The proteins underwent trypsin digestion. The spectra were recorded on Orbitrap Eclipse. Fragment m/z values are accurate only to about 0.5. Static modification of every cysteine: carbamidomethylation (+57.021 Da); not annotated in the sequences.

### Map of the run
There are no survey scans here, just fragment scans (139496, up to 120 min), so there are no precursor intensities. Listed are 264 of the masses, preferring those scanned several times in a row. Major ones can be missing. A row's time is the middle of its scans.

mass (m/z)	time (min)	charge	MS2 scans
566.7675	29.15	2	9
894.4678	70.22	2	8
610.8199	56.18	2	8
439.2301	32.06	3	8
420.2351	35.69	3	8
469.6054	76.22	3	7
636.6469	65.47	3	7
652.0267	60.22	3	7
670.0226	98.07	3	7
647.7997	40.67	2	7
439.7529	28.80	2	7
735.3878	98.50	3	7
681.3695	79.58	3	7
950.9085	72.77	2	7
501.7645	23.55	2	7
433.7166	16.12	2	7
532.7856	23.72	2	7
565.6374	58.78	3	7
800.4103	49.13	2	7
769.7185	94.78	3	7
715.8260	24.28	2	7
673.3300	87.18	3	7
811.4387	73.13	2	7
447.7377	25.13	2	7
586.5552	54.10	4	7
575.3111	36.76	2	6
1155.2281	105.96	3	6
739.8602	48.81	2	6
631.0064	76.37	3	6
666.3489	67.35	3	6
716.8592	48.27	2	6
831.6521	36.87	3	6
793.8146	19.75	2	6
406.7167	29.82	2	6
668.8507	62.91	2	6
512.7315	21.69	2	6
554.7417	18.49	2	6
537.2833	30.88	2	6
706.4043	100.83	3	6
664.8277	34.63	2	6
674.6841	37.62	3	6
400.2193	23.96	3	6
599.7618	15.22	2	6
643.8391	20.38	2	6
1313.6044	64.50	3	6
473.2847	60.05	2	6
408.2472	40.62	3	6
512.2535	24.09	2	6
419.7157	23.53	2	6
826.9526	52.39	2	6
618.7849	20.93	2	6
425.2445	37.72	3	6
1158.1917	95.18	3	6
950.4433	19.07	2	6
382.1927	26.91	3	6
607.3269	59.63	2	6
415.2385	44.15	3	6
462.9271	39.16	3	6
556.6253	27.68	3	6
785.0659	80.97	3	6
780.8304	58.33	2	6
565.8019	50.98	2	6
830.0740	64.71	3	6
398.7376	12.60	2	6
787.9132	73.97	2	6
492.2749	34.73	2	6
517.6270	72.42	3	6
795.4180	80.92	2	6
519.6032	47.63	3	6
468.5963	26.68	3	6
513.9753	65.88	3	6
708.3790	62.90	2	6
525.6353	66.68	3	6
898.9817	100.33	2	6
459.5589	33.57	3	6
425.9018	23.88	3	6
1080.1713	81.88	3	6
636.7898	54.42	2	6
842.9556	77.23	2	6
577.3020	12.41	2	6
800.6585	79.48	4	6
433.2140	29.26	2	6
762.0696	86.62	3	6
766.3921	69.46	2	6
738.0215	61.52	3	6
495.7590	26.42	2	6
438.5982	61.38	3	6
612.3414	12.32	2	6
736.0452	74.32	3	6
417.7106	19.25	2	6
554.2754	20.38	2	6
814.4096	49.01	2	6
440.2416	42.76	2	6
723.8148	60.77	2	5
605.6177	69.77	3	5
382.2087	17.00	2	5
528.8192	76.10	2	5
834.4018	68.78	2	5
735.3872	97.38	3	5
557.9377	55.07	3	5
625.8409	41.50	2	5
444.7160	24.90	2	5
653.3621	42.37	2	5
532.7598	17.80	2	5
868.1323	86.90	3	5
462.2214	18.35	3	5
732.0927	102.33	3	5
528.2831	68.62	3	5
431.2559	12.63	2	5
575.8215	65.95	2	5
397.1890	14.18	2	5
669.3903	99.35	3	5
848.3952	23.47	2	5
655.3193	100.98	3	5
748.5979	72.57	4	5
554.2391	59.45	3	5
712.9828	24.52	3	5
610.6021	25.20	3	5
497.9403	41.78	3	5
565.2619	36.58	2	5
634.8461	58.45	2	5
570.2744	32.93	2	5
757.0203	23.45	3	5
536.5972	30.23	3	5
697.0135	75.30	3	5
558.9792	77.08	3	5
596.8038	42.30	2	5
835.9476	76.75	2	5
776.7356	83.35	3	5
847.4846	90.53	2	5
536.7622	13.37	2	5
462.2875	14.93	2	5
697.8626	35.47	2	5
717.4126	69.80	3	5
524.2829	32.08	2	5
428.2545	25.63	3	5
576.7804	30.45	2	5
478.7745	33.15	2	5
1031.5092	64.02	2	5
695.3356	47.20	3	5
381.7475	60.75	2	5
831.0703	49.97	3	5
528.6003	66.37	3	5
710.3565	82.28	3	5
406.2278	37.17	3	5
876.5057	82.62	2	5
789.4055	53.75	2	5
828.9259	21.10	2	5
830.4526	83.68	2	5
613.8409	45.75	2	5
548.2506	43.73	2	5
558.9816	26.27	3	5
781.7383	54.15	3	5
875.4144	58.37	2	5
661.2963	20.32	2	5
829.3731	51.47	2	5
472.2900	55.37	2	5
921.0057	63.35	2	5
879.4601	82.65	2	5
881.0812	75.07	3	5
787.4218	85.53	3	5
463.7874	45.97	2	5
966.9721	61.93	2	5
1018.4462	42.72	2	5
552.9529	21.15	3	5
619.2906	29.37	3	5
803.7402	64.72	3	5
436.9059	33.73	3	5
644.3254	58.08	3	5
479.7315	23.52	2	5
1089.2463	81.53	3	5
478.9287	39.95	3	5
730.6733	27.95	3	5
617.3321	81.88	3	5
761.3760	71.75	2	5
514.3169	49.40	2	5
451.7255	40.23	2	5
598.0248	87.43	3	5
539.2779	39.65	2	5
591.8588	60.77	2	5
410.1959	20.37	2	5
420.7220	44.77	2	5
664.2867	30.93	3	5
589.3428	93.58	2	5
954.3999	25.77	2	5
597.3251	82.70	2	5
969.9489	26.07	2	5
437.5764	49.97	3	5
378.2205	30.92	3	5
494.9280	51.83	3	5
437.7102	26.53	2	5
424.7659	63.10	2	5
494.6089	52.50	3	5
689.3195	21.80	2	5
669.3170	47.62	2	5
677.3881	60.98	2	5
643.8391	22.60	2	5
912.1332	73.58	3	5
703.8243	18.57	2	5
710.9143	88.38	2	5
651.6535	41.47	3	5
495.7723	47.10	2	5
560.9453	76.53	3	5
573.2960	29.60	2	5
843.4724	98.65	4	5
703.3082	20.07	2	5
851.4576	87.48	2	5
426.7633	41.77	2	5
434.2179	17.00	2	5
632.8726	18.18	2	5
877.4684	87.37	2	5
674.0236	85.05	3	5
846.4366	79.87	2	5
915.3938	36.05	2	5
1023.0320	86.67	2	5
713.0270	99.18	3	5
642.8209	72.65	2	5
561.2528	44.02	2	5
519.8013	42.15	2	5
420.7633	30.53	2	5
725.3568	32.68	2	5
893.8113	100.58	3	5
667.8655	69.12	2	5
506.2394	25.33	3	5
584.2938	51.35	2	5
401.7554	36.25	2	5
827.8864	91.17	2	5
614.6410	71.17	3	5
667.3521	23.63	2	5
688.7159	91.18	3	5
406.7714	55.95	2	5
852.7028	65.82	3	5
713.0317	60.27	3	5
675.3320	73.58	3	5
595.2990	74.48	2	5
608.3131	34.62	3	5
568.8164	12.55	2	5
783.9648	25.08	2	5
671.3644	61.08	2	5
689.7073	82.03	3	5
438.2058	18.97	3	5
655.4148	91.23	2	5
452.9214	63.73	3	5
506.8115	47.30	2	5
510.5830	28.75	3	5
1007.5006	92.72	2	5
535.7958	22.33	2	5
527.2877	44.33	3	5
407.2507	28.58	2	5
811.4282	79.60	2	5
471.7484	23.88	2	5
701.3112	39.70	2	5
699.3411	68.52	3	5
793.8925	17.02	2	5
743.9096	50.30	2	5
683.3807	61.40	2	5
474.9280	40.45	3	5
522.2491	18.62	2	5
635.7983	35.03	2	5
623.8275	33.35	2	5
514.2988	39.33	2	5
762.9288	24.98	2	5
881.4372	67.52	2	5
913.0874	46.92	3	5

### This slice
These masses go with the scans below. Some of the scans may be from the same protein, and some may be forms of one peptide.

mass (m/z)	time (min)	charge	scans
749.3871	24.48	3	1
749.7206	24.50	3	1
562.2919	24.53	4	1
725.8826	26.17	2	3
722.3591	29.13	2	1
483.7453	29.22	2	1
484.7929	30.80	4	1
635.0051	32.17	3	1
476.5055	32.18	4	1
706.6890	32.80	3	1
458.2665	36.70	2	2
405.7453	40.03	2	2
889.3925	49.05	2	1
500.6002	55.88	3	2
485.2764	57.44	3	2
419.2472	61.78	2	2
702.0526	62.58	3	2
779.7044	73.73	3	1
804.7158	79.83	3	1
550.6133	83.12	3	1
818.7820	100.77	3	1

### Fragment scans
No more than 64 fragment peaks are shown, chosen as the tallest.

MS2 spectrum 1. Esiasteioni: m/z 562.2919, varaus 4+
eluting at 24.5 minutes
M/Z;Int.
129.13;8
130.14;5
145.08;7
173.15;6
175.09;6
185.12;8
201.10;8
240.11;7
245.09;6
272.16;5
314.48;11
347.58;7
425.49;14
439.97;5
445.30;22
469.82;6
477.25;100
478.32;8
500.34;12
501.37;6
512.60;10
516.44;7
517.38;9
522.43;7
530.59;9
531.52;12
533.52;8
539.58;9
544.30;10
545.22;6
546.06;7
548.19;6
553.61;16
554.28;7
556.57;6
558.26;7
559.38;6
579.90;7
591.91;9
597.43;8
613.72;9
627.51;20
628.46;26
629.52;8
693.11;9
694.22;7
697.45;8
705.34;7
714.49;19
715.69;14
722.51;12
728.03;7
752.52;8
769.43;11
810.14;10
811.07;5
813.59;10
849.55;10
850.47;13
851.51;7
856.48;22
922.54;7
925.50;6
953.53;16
Best hit: TRELQSM[Oxidation]ADQEQVSPAAIKK
Est. probability: 0.99
Other candidates: nothing close
Annotation: 628.46 = b5; 627.51 = y6; 714.49 = y7; 500.34 = b4; 314.48 = y6^2; 813.59 = y8; 810.14 = y15^2; 693.11 = y13^2; 129.13 = y1-H2O; 629.52 = b5 iso1

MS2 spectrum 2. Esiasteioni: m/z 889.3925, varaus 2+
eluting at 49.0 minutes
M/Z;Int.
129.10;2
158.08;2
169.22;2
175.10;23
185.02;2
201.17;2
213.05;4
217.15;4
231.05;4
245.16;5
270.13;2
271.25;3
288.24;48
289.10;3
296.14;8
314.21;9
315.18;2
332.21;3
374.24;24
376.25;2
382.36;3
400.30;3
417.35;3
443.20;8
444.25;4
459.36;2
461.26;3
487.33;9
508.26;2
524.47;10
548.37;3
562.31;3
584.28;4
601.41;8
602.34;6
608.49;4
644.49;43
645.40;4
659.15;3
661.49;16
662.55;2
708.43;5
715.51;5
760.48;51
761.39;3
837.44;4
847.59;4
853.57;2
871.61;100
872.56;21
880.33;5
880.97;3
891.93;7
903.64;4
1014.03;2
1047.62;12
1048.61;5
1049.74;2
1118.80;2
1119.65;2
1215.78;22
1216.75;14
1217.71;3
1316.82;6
Best hit: DDGQADSEVLGECARR
Est. probability: 0.60
Other candidates: nothing close
Annotation: 288.24 = b3; 175.10 = y1; 661.49 = a7; 487.33 = b5; 602.34 = b6; 584.28 = b6-H2O; 231.05 = b2; 562.31 = y4; 270.13 = b3-H2O; 459.36 = a5

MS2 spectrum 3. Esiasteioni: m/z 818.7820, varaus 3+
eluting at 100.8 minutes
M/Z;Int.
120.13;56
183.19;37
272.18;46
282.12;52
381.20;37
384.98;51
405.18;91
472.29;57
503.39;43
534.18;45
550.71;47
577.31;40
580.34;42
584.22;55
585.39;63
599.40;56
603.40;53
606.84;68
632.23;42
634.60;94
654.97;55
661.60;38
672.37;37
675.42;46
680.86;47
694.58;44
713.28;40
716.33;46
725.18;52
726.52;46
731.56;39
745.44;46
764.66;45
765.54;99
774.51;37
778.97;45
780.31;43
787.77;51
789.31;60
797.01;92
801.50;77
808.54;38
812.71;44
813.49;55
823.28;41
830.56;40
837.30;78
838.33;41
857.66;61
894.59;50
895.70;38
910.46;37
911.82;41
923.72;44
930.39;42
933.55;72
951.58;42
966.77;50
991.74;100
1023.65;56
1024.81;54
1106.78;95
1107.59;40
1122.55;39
Best hit: NMALFYGILTPMLNPLIYTLR
Est. probability: 0.45
Other candidates: ATLGFLLTLRYPRASTQSSGASR via the M+1 peak (0.05)
Annotation (top candidate): 120.13 = immonium F; 1023.65 = b9; 716.33 = y12^2; 577.31 = b5; 910.46 = b8

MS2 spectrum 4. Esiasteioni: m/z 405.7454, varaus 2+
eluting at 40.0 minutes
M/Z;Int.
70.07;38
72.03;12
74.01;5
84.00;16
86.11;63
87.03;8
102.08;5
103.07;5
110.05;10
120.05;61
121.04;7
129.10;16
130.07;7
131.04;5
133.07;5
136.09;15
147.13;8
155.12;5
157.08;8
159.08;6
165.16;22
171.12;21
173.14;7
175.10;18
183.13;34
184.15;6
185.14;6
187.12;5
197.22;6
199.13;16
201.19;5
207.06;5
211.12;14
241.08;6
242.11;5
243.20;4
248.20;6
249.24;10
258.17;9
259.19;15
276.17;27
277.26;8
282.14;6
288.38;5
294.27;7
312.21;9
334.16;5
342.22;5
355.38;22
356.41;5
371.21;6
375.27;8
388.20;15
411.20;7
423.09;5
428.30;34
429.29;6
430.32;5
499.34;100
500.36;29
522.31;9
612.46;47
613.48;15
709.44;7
Best hit: none found

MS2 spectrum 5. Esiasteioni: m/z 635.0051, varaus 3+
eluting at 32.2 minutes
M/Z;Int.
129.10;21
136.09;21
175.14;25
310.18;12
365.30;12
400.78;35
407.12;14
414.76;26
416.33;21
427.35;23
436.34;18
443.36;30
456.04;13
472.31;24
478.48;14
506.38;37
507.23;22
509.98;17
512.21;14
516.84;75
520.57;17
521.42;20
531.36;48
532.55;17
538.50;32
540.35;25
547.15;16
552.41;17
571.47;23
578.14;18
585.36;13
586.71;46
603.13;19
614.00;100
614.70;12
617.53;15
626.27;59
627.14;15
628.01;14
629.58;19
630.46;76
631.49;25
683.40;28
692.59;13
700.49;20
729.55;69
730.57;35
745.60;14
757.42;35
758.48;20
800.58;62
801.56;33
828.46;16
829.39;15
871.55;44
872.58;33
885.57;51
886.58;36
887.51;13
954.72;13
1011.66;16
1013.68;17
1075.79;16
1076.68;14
Best hit: RAAQLCGAGM[Oxidation]AAVVDKIR
Est. probability: 0.99
Other candidates: nothing close
Annotation: 630.46 = y5; 516.84 = b10^2; 729.55 = y6; 800.58 = y7; 885.57 = b9; 531.36 = y4; 871.55 = y8; 886.58 = b9 iso1; 730.57 = y6 iso1; 400.78 = y7^2; 757.42 = b7; 801.56 = y7 iso1; 538.50 = y10^2; 443.36 = b9^2; 683.40 = b6-NH3; 414.76 = b8^2; 175.14 = y1; 631.49 = y5 iso1; 540.35 = b5; 427.35 = b4; 129.10 = a1; 416.33 = y3; 700.49 = b6; 758.48 = b7 iso1; 436.34 = y8^2; 552.41 = b11^2; 509.98 = y9^2; 532.55 = y4 iso1; 828.46 = b8; 365.30 = y6^2

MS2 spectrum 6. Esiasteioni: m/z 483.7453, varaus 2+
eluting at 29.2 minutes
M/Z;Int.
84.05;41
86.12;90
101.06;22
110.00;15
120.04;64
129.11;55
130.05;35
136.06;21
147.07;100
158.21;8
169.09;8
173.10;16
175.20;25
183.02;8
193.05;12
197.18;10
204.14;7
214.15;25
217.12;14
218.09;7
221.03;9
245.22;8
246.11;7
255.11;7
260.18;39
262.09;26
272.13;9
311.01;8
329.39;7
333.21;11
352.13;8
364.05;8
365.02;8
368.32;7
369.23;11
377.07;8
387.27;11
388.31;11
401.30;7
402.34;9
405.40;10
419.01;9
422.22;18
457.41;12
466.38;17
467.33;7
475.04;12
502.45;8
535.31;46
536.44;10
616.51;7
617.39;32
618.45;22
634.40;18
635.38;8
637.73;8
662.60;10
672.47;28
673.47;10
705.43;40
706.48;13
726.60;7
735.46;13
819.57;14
Best hit: FNAVLCSR
Est. probability: 0.95
Other candidates: nothing close
Annotation: 86.12 = immonium L/I; 535.31 = y4; 705.43 = y6; 617.39 = y5-NH3; 262.09 = b2 or y2; 175.20 = y1; 422.22 = y3; 634.40 = y5; 819.57 = y7; 706.48 = y6 iso1; 475.04 = prec-H2O^2; 333.21 = b3; 536.44 = y4 iso1; 245.22 = y2-NH3 or b2-NH3; 635.38 = y5 iso1; 158.21 = y1-NH3; 616.51 = y5-H2O; 401.30 = y7-H2O^2

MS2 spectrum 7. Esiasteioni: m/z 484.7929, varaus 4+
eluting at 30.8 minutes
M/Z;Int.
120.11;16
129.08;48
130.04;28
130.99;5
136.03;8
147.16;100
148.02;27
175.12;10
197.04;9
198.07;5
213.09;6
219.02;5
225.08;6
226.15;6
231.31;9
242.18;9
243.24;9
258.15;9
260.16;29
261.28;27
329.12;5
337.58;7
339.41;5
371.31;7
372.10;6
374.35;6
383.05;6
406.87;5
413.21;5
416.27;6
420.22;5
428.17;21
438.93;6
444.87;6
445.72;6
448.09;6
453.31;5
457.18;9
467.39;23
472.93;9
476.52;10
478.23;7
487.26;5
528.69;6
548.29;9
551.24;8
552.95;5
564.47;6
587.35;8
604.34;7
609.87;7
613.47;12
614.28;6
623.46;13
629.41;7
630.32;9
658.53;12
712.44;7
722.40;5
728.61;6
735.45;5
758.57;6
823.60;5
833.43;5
Best hit: no confident match

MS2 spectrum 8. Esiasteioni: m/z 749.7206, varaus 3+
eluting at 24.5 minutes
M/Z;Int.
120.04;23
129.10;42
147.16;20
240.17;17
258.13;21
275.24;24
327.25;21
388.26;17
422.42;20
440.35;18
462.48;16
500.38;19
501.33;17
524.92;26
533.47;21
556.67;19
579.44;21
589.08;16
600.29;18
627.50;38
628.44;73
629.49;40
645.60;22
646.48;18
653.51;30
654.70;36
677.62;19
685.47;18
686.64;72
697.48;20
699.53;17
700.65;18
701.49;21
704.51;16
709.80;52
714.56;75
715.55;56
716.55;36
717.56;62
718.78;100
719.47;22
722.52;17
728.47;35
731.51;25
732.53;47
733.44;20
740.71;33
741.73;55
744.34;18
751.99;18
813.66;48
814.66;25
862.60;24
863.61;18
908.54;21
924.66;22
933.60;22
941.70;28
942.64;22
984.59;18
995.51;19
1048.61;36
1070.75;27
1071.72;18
Best hit: TRELQSM[Oxidation]ADQEQVSPAAIKK via the M+1 peak
Est. probability: 0.99
Other candidates: nothing close
Annotation: 714.56 = y7; 628.44 = b5; 717.56 = b12^2; 813.66 = y8; 627.50 = y6; 1048.61 = b9; 653.51 = b11^2; 941.70 = y9; 1070.75 = y10; 524.92 = b9^2; 814.66 = y8 iso1; 275.24 = y2; 862.60 = b7; 924.66 = y9-NH3; 942.64 = y9 iso1; 933.60 = b8; 147.16 = y1; 697.48 = b6-H2O or y7-NH3; 500.38 = b4; 1071.72 = y10 iso1; 600.29 = y11^2; 388.26 = y3; 240.17 = b2-H2O; 589.08 = b10^2

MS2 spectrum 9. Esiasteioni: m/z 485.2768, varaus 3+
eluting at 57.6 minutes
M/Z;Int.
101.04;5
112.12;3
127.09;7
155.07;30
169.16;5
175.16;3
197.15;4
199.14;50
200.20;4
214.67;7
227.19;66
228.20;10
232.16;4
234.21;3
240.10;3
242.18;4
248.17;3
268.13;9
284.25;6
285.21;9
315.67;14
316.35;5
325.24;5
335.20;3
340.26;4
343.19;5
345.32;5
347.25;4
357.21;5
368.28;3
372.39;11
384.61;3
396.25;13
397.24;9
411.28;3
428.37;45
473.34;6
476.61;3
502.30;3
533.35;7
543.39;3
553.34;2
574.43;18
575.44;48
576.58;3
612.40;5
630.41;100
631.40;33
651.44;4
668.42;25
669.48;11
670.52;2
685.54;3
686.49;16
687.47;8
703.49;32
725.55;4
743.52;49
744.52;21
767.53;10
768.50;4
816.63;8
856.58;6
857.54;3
Best hit: REAPVDVLTQIGR
Est. probability: 0.95
Other candidates: nothing close
Annotation: 668.42 = b6; 574.43 = y5; 669.48 = b6 iso1; 767.53 = b7; 268.13 = b2-H2O; 473.34 = y4; 357.21 = b3; 345.32 = y3; 340.26 = b3-NH3; 768.50 = b7 iso1; 232.16 = y2; 175.16 = y1; 553.34 = b5

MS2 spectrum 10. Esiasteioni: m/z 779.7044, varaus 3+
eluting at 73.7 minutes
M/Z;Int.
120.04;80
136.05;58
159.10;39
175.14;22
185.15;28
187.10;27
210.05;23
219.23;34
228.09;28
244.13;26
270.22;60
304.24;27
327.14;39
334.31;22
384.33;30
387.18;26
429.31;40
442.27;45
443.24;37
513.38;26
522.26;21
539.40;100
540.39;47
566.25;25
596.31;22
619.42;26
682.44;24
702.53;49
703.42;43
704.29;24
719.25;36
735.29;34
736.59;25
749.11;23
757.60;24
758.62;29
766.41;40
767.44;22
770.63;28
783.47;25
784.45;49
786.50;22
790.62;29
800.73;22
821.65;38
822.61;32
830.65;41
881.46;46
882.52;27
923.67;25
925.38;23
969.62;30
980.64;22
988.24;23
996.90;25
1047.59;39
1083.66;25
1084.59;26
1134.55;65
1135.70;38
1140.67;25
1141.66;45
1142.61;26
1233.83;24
Best hit: ASSVFWQQM[Oxidation]EFVDSLHGQPK
Est. probability: 0.99
Other candidates: nothing close
Annotation: 120.04 = immonium F; 702.53 = y12^2; 881.46 = y8; 830.65 = y14^2; 429.31 = y4; 766.41 = y7; 1047.59 = b18^2; 327.14 = b4-H2O; 228.09 = b3-H2O; 882.52 = y8 iso1; 244.13 = y2; 996.90 = y16^2; 923.67 = y15^2; 566.25 = y5; 757.60 = y13-H2O^2; 767.44 = y7 iso1; 980.64 = y9; 786.50 = b13^2

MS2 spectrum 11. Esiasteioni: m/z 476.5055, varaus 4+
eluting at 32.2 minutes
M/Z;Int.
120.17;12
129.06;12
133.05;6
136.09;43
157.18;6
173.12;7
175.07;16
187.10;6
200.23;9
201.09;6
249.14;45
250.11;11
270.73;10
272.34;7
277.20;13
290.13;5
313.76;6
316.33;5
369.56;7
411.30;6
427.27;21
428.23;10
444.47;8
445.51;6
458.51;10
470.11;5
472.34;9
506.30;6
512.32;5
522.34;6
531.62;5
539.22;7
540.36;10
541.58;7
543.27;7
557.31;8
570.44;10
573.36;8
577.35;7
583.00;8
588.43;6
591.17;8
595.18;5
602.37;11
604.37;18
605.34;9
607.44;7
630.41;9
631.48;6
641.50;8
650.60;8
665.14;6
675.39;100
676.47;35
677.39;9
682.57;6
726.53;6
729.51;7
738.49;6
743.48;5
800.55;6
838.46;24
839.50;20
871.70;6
Same neutral mass as scan 5, at another charge and at about the same time. Shared peaks include that scan's b4, b5, y1, y5, y6, y7 and y8.
Best hit: RAAQLCGAGM[Oxidation]AAVVDKIR
Est. probability: 0.99
Other candidates: nothing close
Annotation: 838.46 = y16^2; 427.27 = b4; 175.07 = y1; 129.06 = a1; 602.37 = y12^2; 540.36 = b5; 270.73 = b5^2; 200.23 = a2; 472.34 = prec-H2O^4; 630.41 = y5; 583.00 = y17^3; 729.51 = y6; 800.55 = y7; 157.18 = y1-H2O; 522.34 = b5-H2O; 871.70 = y8

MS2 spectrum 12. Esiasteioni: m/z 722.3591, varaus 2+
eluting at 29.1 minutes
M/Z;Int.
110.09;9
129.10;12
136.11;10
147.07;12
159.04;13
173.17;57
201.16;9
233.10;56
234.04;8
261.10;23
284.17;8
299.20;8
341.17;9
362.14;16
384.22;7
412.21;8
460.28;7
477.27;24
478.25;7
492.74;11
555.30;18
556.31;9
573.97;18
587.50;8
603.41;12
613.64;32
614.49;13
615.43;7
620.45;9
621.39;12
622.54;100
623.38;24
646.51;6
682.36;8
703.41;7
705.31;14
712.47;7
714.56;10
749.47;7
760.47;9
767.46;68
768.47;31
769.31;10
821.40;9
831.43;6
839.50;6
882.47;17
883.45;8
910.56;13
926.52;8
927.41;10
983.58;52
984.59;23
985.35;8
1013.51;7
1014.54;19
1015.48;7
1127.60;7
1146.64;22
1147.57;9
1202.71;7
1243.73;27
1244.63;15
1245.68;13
Best hit: TVPYTDPDHASLK
Est. probability: 0.90
Other candidates: nothing close
Annotation: 622.54 = y11^2; 767.46 = y7; 173.17 = a2; 983.58 = y9; 613.64 = y11-H2O^2; 768.47 = y7 iso1; 1243.73 = y11; 984.59 = y9 iso1; 1146.64 = y10; 555.30 = y5; 573.97 = y10^2; 882.47 = y8; 1244.63 = y11 iso1; 147.07 = y1; 129.10 = y1-H2O; 136.11 = immonium Y; 201.16 = b2; 110.09 = immonium H; 1147.57 = y10 iso1; 883.45 = y8 iso1; 384.22 = y7^2; 749.47 = y7-H2O

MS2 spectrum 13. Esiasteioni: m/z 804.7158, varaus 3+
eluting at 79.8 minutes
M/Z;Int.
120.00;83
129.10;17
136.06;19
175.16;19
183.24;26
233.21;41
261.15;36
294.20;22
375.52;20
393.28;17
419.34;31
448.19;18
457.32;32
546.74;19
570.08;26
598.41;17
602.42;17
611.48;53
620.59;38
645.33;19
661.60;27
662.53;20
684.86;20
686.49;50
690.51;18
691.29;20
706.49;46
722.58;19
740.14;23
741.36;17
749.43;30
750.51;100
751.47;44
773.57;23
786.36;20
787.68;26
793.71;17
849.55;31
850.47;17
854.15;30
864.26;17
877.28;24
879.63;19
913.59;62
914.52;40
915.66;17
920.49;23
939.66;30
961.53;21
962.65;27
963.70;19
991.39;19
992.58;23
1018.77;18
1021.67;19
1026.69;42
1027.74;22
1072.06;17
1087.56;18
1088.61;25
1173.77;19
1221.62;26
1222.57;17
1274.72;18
Best hit: FISGSM[Oxidation]AGATAQTFIYPMEVM[Oxidation]K
Est. probability: 0.90
Other candidates: nothing close
Annotation: 750.51 = y6; 913.59 = y7; 611.48 = b13-H2O^2 or a6; 751.47 = y6 iso1; 1026.69 = y8; 233.21 = a2; 914.52 = y7 iso1; 620.59 = b13^2; 457.32 = y7^2; 939.66 = b10; 749.43 = b8-H2O; 570.08 = b12^2; 992.58 = b11-H2O; 1027.74 = y8 iso1; 294.20 = y2; 1173.77 = y9; 1274.72 = y10; 393.28 = y3

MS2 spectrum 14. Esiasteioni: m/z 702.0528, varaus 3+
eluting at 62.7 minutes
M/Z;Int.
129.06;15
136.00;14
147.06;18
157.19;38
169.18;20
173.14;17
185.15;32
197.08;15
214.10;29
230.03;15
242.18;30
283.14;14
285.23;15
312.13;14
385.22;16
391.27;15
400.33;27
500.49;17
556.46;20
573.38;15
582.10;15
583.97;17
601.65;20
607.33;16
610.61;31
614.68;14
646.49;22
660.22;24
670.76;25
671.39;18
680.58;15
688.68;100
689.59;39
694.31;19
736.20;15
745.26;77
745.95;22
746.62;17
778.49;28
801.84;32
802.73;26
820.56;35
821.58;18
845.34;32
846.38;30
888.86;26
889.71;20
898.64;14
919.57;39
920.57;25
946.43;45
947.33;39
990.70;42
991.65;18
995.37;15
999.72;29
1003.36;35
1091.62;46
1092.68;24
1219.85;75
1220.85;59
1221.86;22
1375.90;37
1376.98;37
Best hit: VNN[Deamidated]SSLIGVGYTQTLRPGVK
Est. probability: 0.85
Other candidates: nothing close
Annotation: 688.68 = y13^2; 745.26 = y14^2; 1219.85 = y11; 1220.85 = y11 iso1; 946.43 = y18^2; 1375.90 = y13; 1376.98 = y13 iso1; 1003.36 = y19^2; 845.34 = y16^2; 801.84 = y15^2; 610.61 = y11^2; 999.72 = y9; 214.10 = b2; 400.33 = y4; 888.86 = y17^2; 660.22 = y12^2; 556.46 = y5; 500.49 = y9^2; 582.10 = y10^2; 736.20 = y14-H2O^2; 285.23 = y3-H2O; 898.64 = y8; 312.13 = b3-NH3

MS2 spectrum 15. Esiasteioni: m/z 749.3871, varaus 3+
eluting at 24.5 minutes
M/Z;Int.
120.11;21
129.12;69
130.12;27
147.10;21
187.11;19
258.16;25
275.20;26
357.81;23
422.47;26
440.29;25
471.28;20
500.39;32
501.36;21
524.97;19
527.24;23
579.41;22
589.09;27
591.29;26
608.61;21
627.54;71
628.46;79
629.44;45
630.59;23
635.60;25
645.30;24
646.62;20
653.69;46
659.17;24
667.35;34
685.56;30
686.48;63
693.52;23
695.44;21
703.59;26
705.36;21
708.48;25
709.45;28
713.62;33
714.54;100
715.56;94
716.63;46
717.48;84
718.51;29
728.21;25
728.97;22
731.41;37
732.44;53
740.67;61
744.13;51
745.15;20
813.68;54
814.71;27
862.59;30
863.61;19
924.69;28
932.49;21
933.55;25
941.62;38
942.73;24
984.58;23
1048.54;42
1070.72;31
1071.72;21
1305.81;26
Same neutral mass as scan 1, at another charge and at about the same time. The peaks in common include that scan's b4, b5, y6, y7 and y8.
Best hit: TRELQSM[Oxidation]ADQEQVSPAAIKK
Est. probability: 0.99
Other candidates: nothing close
Annotation: 714.54 = y7; 717.48 = b12^2; 628.46 = b5; 627.54 = y6; 813.68 = y8; 653.69 = b11^2; 1048.54 = b9; 941.62 = y9; 500.39 = b4; 1070.72 = y10; 862.59 = b7; 924.69 = y9-NH3; 814.71 = y8 iso1; 589.09 = b10^2; 1305.81 = b11; 275.20 = y2; 258.16 = b2; 933.55 = b8; 708.48 = b12-H2O^2; 942.73 = y9 iso1; 357.81 = y7^2 or y10^3; 1071.72 = y10 iso1; 147.10 = y1; 524.97 = b9^2; 863.61 = b7 iso1

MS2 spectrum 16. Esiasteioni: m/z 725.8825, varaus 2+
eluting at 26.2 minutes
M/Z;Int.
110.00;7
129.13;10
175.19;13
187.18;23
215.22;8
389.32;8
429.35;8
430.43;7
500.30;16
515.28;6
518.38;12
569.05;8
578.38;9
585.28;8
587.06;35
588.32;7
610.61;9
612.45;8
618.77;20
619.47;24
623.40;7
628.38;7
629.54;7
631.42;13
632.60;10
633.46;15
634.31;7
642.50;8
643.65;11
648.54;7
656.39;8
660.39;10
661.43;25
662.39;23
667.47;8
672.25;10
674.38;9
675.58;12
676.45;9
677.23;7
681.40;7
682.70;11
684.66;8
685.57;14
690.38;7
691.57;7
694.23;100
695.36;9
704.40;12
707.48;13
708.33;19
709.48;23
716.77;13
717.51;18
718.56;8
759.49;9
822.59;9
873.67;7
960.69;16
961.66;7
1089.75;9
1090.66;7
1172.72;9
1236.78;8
Best hit: TLM[Oxidation]ESNKLETIR
Est. probability: 0.99
Other candidates: nothing close
Annotation: 187.18 = a2; 500.30 = y4-H2O; 960.69 = y8; 631.42 = y5; 175.19 = y1; 716.77 = prec-H2O^2; 518.38 = y4; 675.58 = y11^2; 1089.75 = y9; 674.38 = b6-H2O; 578.38 = b5; 759.49 = y6; 1236.78 = y10; 389.32 = y3; 215.22 = b2; 961.66 = y8 iso1; 873.67 = y7; 1090.66 = y9 iso1

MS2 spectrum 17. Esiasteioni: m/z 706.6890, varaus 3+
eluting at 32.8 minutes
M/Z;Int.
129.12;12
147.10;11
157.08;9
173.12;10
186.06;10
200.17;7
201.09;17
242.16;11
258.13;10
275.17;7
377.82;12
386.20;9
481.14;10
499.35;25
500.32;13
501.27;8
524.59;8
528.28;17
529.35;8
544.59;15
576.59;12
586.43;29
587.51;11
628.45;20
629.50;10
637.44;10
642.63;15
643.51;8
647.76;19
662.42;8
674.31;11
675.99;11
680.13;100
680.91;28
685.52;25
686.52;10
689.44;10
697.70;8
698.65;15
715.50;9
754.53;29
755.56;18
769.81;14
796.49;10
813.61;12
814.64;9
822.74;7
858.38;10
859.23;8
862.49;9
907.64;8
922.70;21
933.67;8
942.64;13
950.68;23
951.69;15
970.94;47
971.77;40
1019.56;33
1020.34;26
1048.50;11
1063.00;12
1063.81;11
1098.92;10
Compared with scan 1, this peptide measures about 128.09 Da lighter. Shared peaks include that scan's b5. Shifted by that mass: scan 1's y6 to 499.35 (y5 here), y7 to 586.43 (y6 here), y8 to 685.52 (y7 here).
Best hit: TRELQSM[Oxidation]ADQEQVSPAAIK
Est. probability: 0.99
Other candidates: nothing close
Annotation: 586.43 = y6; 499.35 = y5; 685.52 = y7; 628.45 = b5; 942.64 = y9; 813.61 = y8; 1048.50 = b9; 147.10 = y1; 587.51 = y6 iso1; 629.50 = b5 iso1; 686.52 = y7 iso1; 258.13 = b2; 796.49 = y8-NH3; 715.50 = b6; 862.49 = b7; 933.67 = b8

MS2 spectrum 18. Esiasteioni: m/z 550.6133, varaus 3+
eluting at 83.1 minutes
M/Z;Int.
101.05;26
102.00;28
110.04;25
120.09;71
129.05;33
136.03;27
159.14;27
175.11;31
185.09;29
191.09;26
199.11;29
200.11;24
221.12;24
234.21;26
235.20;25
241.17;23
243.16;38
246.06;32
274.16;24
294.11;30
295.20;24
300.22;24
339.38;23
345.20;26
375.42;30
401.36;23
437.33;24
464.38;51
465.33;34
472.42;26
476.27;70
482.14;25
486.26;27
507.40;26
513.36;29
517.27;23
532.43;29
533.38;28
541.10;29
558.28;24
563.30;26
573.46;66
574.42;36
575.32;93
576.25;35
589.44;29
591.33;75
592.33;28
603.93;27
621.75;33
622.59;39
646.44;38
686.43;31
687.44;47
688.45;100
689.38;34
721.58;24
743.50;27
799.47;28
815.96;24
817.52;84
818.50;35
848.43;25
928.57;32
Best hit: CITDTLQELVNQSK via the M+1 peak
Est. probability: 0.90
Other candidates: RNSFESQDVPTNKK (0.05)
Annotation (top candidate): 688.45 = y6; 575.32 = y5; 817.52 = y7; 591.33 = b5; 476.27 = y4; 818.50 = y7 iso1; 576.25 = y5 iso1; 689.38 = y6 iso1; 799.47 = y7-H2O; 592.33 = b5 iso1; 472.42 = b8-H2O^2; 563.30 = a5; 234.21 = y2; 345.20 = y3-NH3; 274.16 = b2

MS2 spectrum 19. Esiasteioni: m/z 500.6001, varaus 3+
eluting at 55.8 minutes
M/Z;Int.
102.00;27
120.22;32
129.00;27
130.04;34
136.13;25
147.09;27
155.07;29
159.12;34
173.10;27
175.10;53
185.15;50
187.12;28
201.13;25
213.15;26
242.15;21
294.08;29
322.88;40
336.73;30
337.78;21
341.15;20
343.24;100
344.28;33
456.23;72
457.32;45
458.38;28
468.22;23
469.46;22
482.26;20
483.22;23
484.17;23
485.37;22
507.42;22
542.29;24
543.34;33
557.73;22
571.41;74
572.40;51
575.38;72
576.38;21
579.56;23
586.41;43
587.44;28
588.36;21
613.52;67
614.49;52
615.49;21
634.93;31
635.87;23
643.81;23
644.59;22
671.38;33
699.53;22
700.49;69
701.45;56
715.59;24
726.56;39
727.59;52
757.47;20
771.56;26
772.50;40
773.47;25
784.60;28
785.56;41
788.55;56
Best hit: [Acetyl]-AAATETGQAAVPSRK
Est. probability: 0.50
Other candidates: VEDRGARETPGGVR via the M+1 peak (0.15)
Annotation (top candidate): 185.15 = b2; 586.41 = y5; 322.88 = b7^2; 772.50 = b8; 147.09 = y1; 773.47 = b8 iso1; 468.22 = b5-H2O; 507.42 = b11^2

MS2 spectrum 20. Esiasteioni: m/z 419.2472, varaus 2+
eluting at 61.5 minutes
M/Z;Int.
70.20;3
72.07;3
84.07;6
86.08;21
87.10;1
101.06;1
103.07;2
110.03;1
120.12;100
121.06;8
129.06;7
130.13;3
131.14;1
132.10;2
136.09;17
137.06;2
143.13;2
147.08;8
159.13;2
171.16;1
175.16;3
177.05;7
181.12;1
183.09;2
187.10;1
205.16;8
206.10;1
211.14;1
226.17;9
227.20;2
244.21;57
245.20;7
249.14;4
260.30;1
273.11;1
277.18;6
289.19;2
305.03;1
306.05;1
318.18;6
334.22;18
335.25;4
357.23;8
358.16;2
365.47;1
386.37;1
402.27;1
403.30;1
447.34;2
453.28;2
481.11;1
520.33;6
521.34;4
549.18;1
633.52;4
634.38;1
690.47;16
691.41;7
Best hit: FGLYLPK
Est. probability: 0.90
Other candidates: nothing close
Annotation: 244.21 = y2; 86.08 = immonium L/I; 136.09 = immonium Y; 690.47 = y6; 226.17 = y2-H2O; 205.16 = b2; 357.23 = y3; 147.08 = y1; 177.05 = a2; 129.06 = y1-H2O; 691.41 = b6; 520.33 = y4; 318.18 = b3; 633.52 = y5; 70.20 = immonium P; 358.16 = y3 iso1; 453.28 = a4; 634.38 = y5 iso1

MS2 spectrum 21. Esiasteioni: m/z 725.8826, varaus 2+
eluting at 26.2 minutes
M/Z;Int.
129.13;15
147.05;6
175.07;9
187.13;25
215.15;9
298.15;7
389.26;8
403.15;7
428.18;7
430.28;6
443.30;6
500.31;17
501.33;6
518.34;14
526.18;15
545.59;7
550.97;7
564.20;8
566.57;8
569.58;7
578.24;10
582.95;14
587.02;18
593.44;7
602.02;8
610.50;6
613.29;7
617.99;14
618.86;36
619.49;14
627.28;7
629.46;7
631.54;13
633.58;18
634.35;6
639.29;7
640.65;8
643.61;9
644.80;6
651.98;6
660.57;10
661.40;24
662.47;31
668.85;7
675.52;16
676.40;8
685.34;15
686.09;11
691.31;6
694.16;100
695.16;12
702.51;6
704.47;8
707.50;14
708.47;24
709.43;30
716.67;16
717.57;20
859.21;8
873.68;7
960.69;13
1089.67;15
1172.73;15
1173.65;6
Same precursor as scan 16 and at about the same time. The peaks in common include scan 16's b5, y1, y3, y4, y5, y7, y8 and y9.
Best hit: TLM[Oxidation]ESNKLETIR
Est. probability: 0.99
Other candidates: nothing close
Annotation: 618.86 = y10^2; 187.13 = a2; 500.31 = y4-H2O; 675.52 = y11^2 or b6-NH3; 1089.67 = y9; 518.34 = y4; 631.54 = y5; 960.69 = y8; 578.24 = b5; 175.07 = y1; 215.15 = b2; 389.26 = y3; 545.59 = y9^2; 873.68 = y7

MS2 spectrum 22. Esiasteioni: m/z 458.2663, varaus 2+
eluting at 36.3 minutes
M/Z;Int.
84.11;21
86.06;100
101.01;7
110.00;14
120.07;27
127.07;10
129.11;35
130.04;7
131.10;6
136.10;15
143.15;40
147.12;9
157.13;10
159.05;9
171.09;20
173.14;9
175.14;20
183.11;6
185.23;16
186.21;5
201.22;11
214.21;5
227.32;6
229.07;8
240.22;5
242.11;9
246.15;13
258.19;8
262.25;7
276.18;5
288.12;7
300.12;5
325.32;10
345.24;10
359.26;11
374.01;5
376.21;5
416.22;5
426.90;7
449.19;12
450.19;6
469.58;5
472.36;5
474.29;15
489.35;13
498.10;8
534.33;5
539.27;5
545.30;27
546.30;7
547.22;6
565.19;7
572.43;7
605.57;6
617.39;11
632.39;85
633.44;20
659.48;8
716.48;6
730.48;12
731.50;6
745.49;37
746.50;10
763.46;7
Best hit: GLLSAEVAR
Est. probability: 0.99
Other candidates: nothing close
Annotation: 86.06 = immonium L/I; 632.39 = y6; 143.15 = a2; 745.49 = y7; 545.30 = y5; 171.09 = b2; 175.14 = y1; 633.44 = y6 iso1; 474.29 = y4; 246.15 = y2; 449.19 = prec-H2O^2; 345.24 = y3; 157.13 = y1-H2O; 746.50 = y7 iso1; 546.30 = y5 iso1

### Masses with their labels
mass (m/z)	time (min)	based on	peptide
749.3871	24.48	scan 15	TRELQSM[Oxidation]ADQEQVSPAAIKK
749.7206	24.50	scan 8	TRELQSM[Oxidation]ADQEQVSPAAIKK via the M+1 peak
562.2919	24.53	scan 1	TRELQSM[Oxidation]ADQEQVSPAAIKK
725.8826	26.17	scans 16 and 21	TLM[Oxidation]ESNKLETIR
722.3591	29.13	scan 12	TVPYTDPDHASLK
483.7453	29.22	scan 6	FNAVLCSR
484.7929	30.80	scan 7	unlabelled
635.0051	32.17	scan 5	RAAQLCGAGM[Oxidation]AAVVDKIR
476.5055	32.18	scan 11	RAAQLCGAGM[Oxidation]AAVVDKIR
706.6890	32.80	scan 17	TRELQSM[Oxidation]ADQEQVSPAAIK
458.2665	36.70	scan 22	GLLSAEVAR
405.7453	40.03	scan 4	unlabelled
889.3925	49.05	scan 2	DDGQADSEVLGECARR (uncertain)
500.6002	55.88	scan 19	[Acetyl]-AAATETGQAAVPSRK (uncertain)
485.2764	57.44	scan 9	REAPVDVLTQIGR
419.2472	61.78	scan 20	FGLYLPK
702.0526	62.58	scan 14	VNN[Deamidated]SSLIGVGYTQTLRPGVK
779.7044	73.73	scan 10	ASSVFWQQM[Oxidation]EFVDSLHGQPK
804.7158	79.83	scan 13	FISGSM[Oxidation]AGATAQTFIYPMEVM[Oxidation]K
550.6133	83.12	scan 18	CITDTLQELVNQSK via the M+1 peak
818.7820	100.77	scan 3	NMALFYGILTPMLNPLIYTLR (only a guess)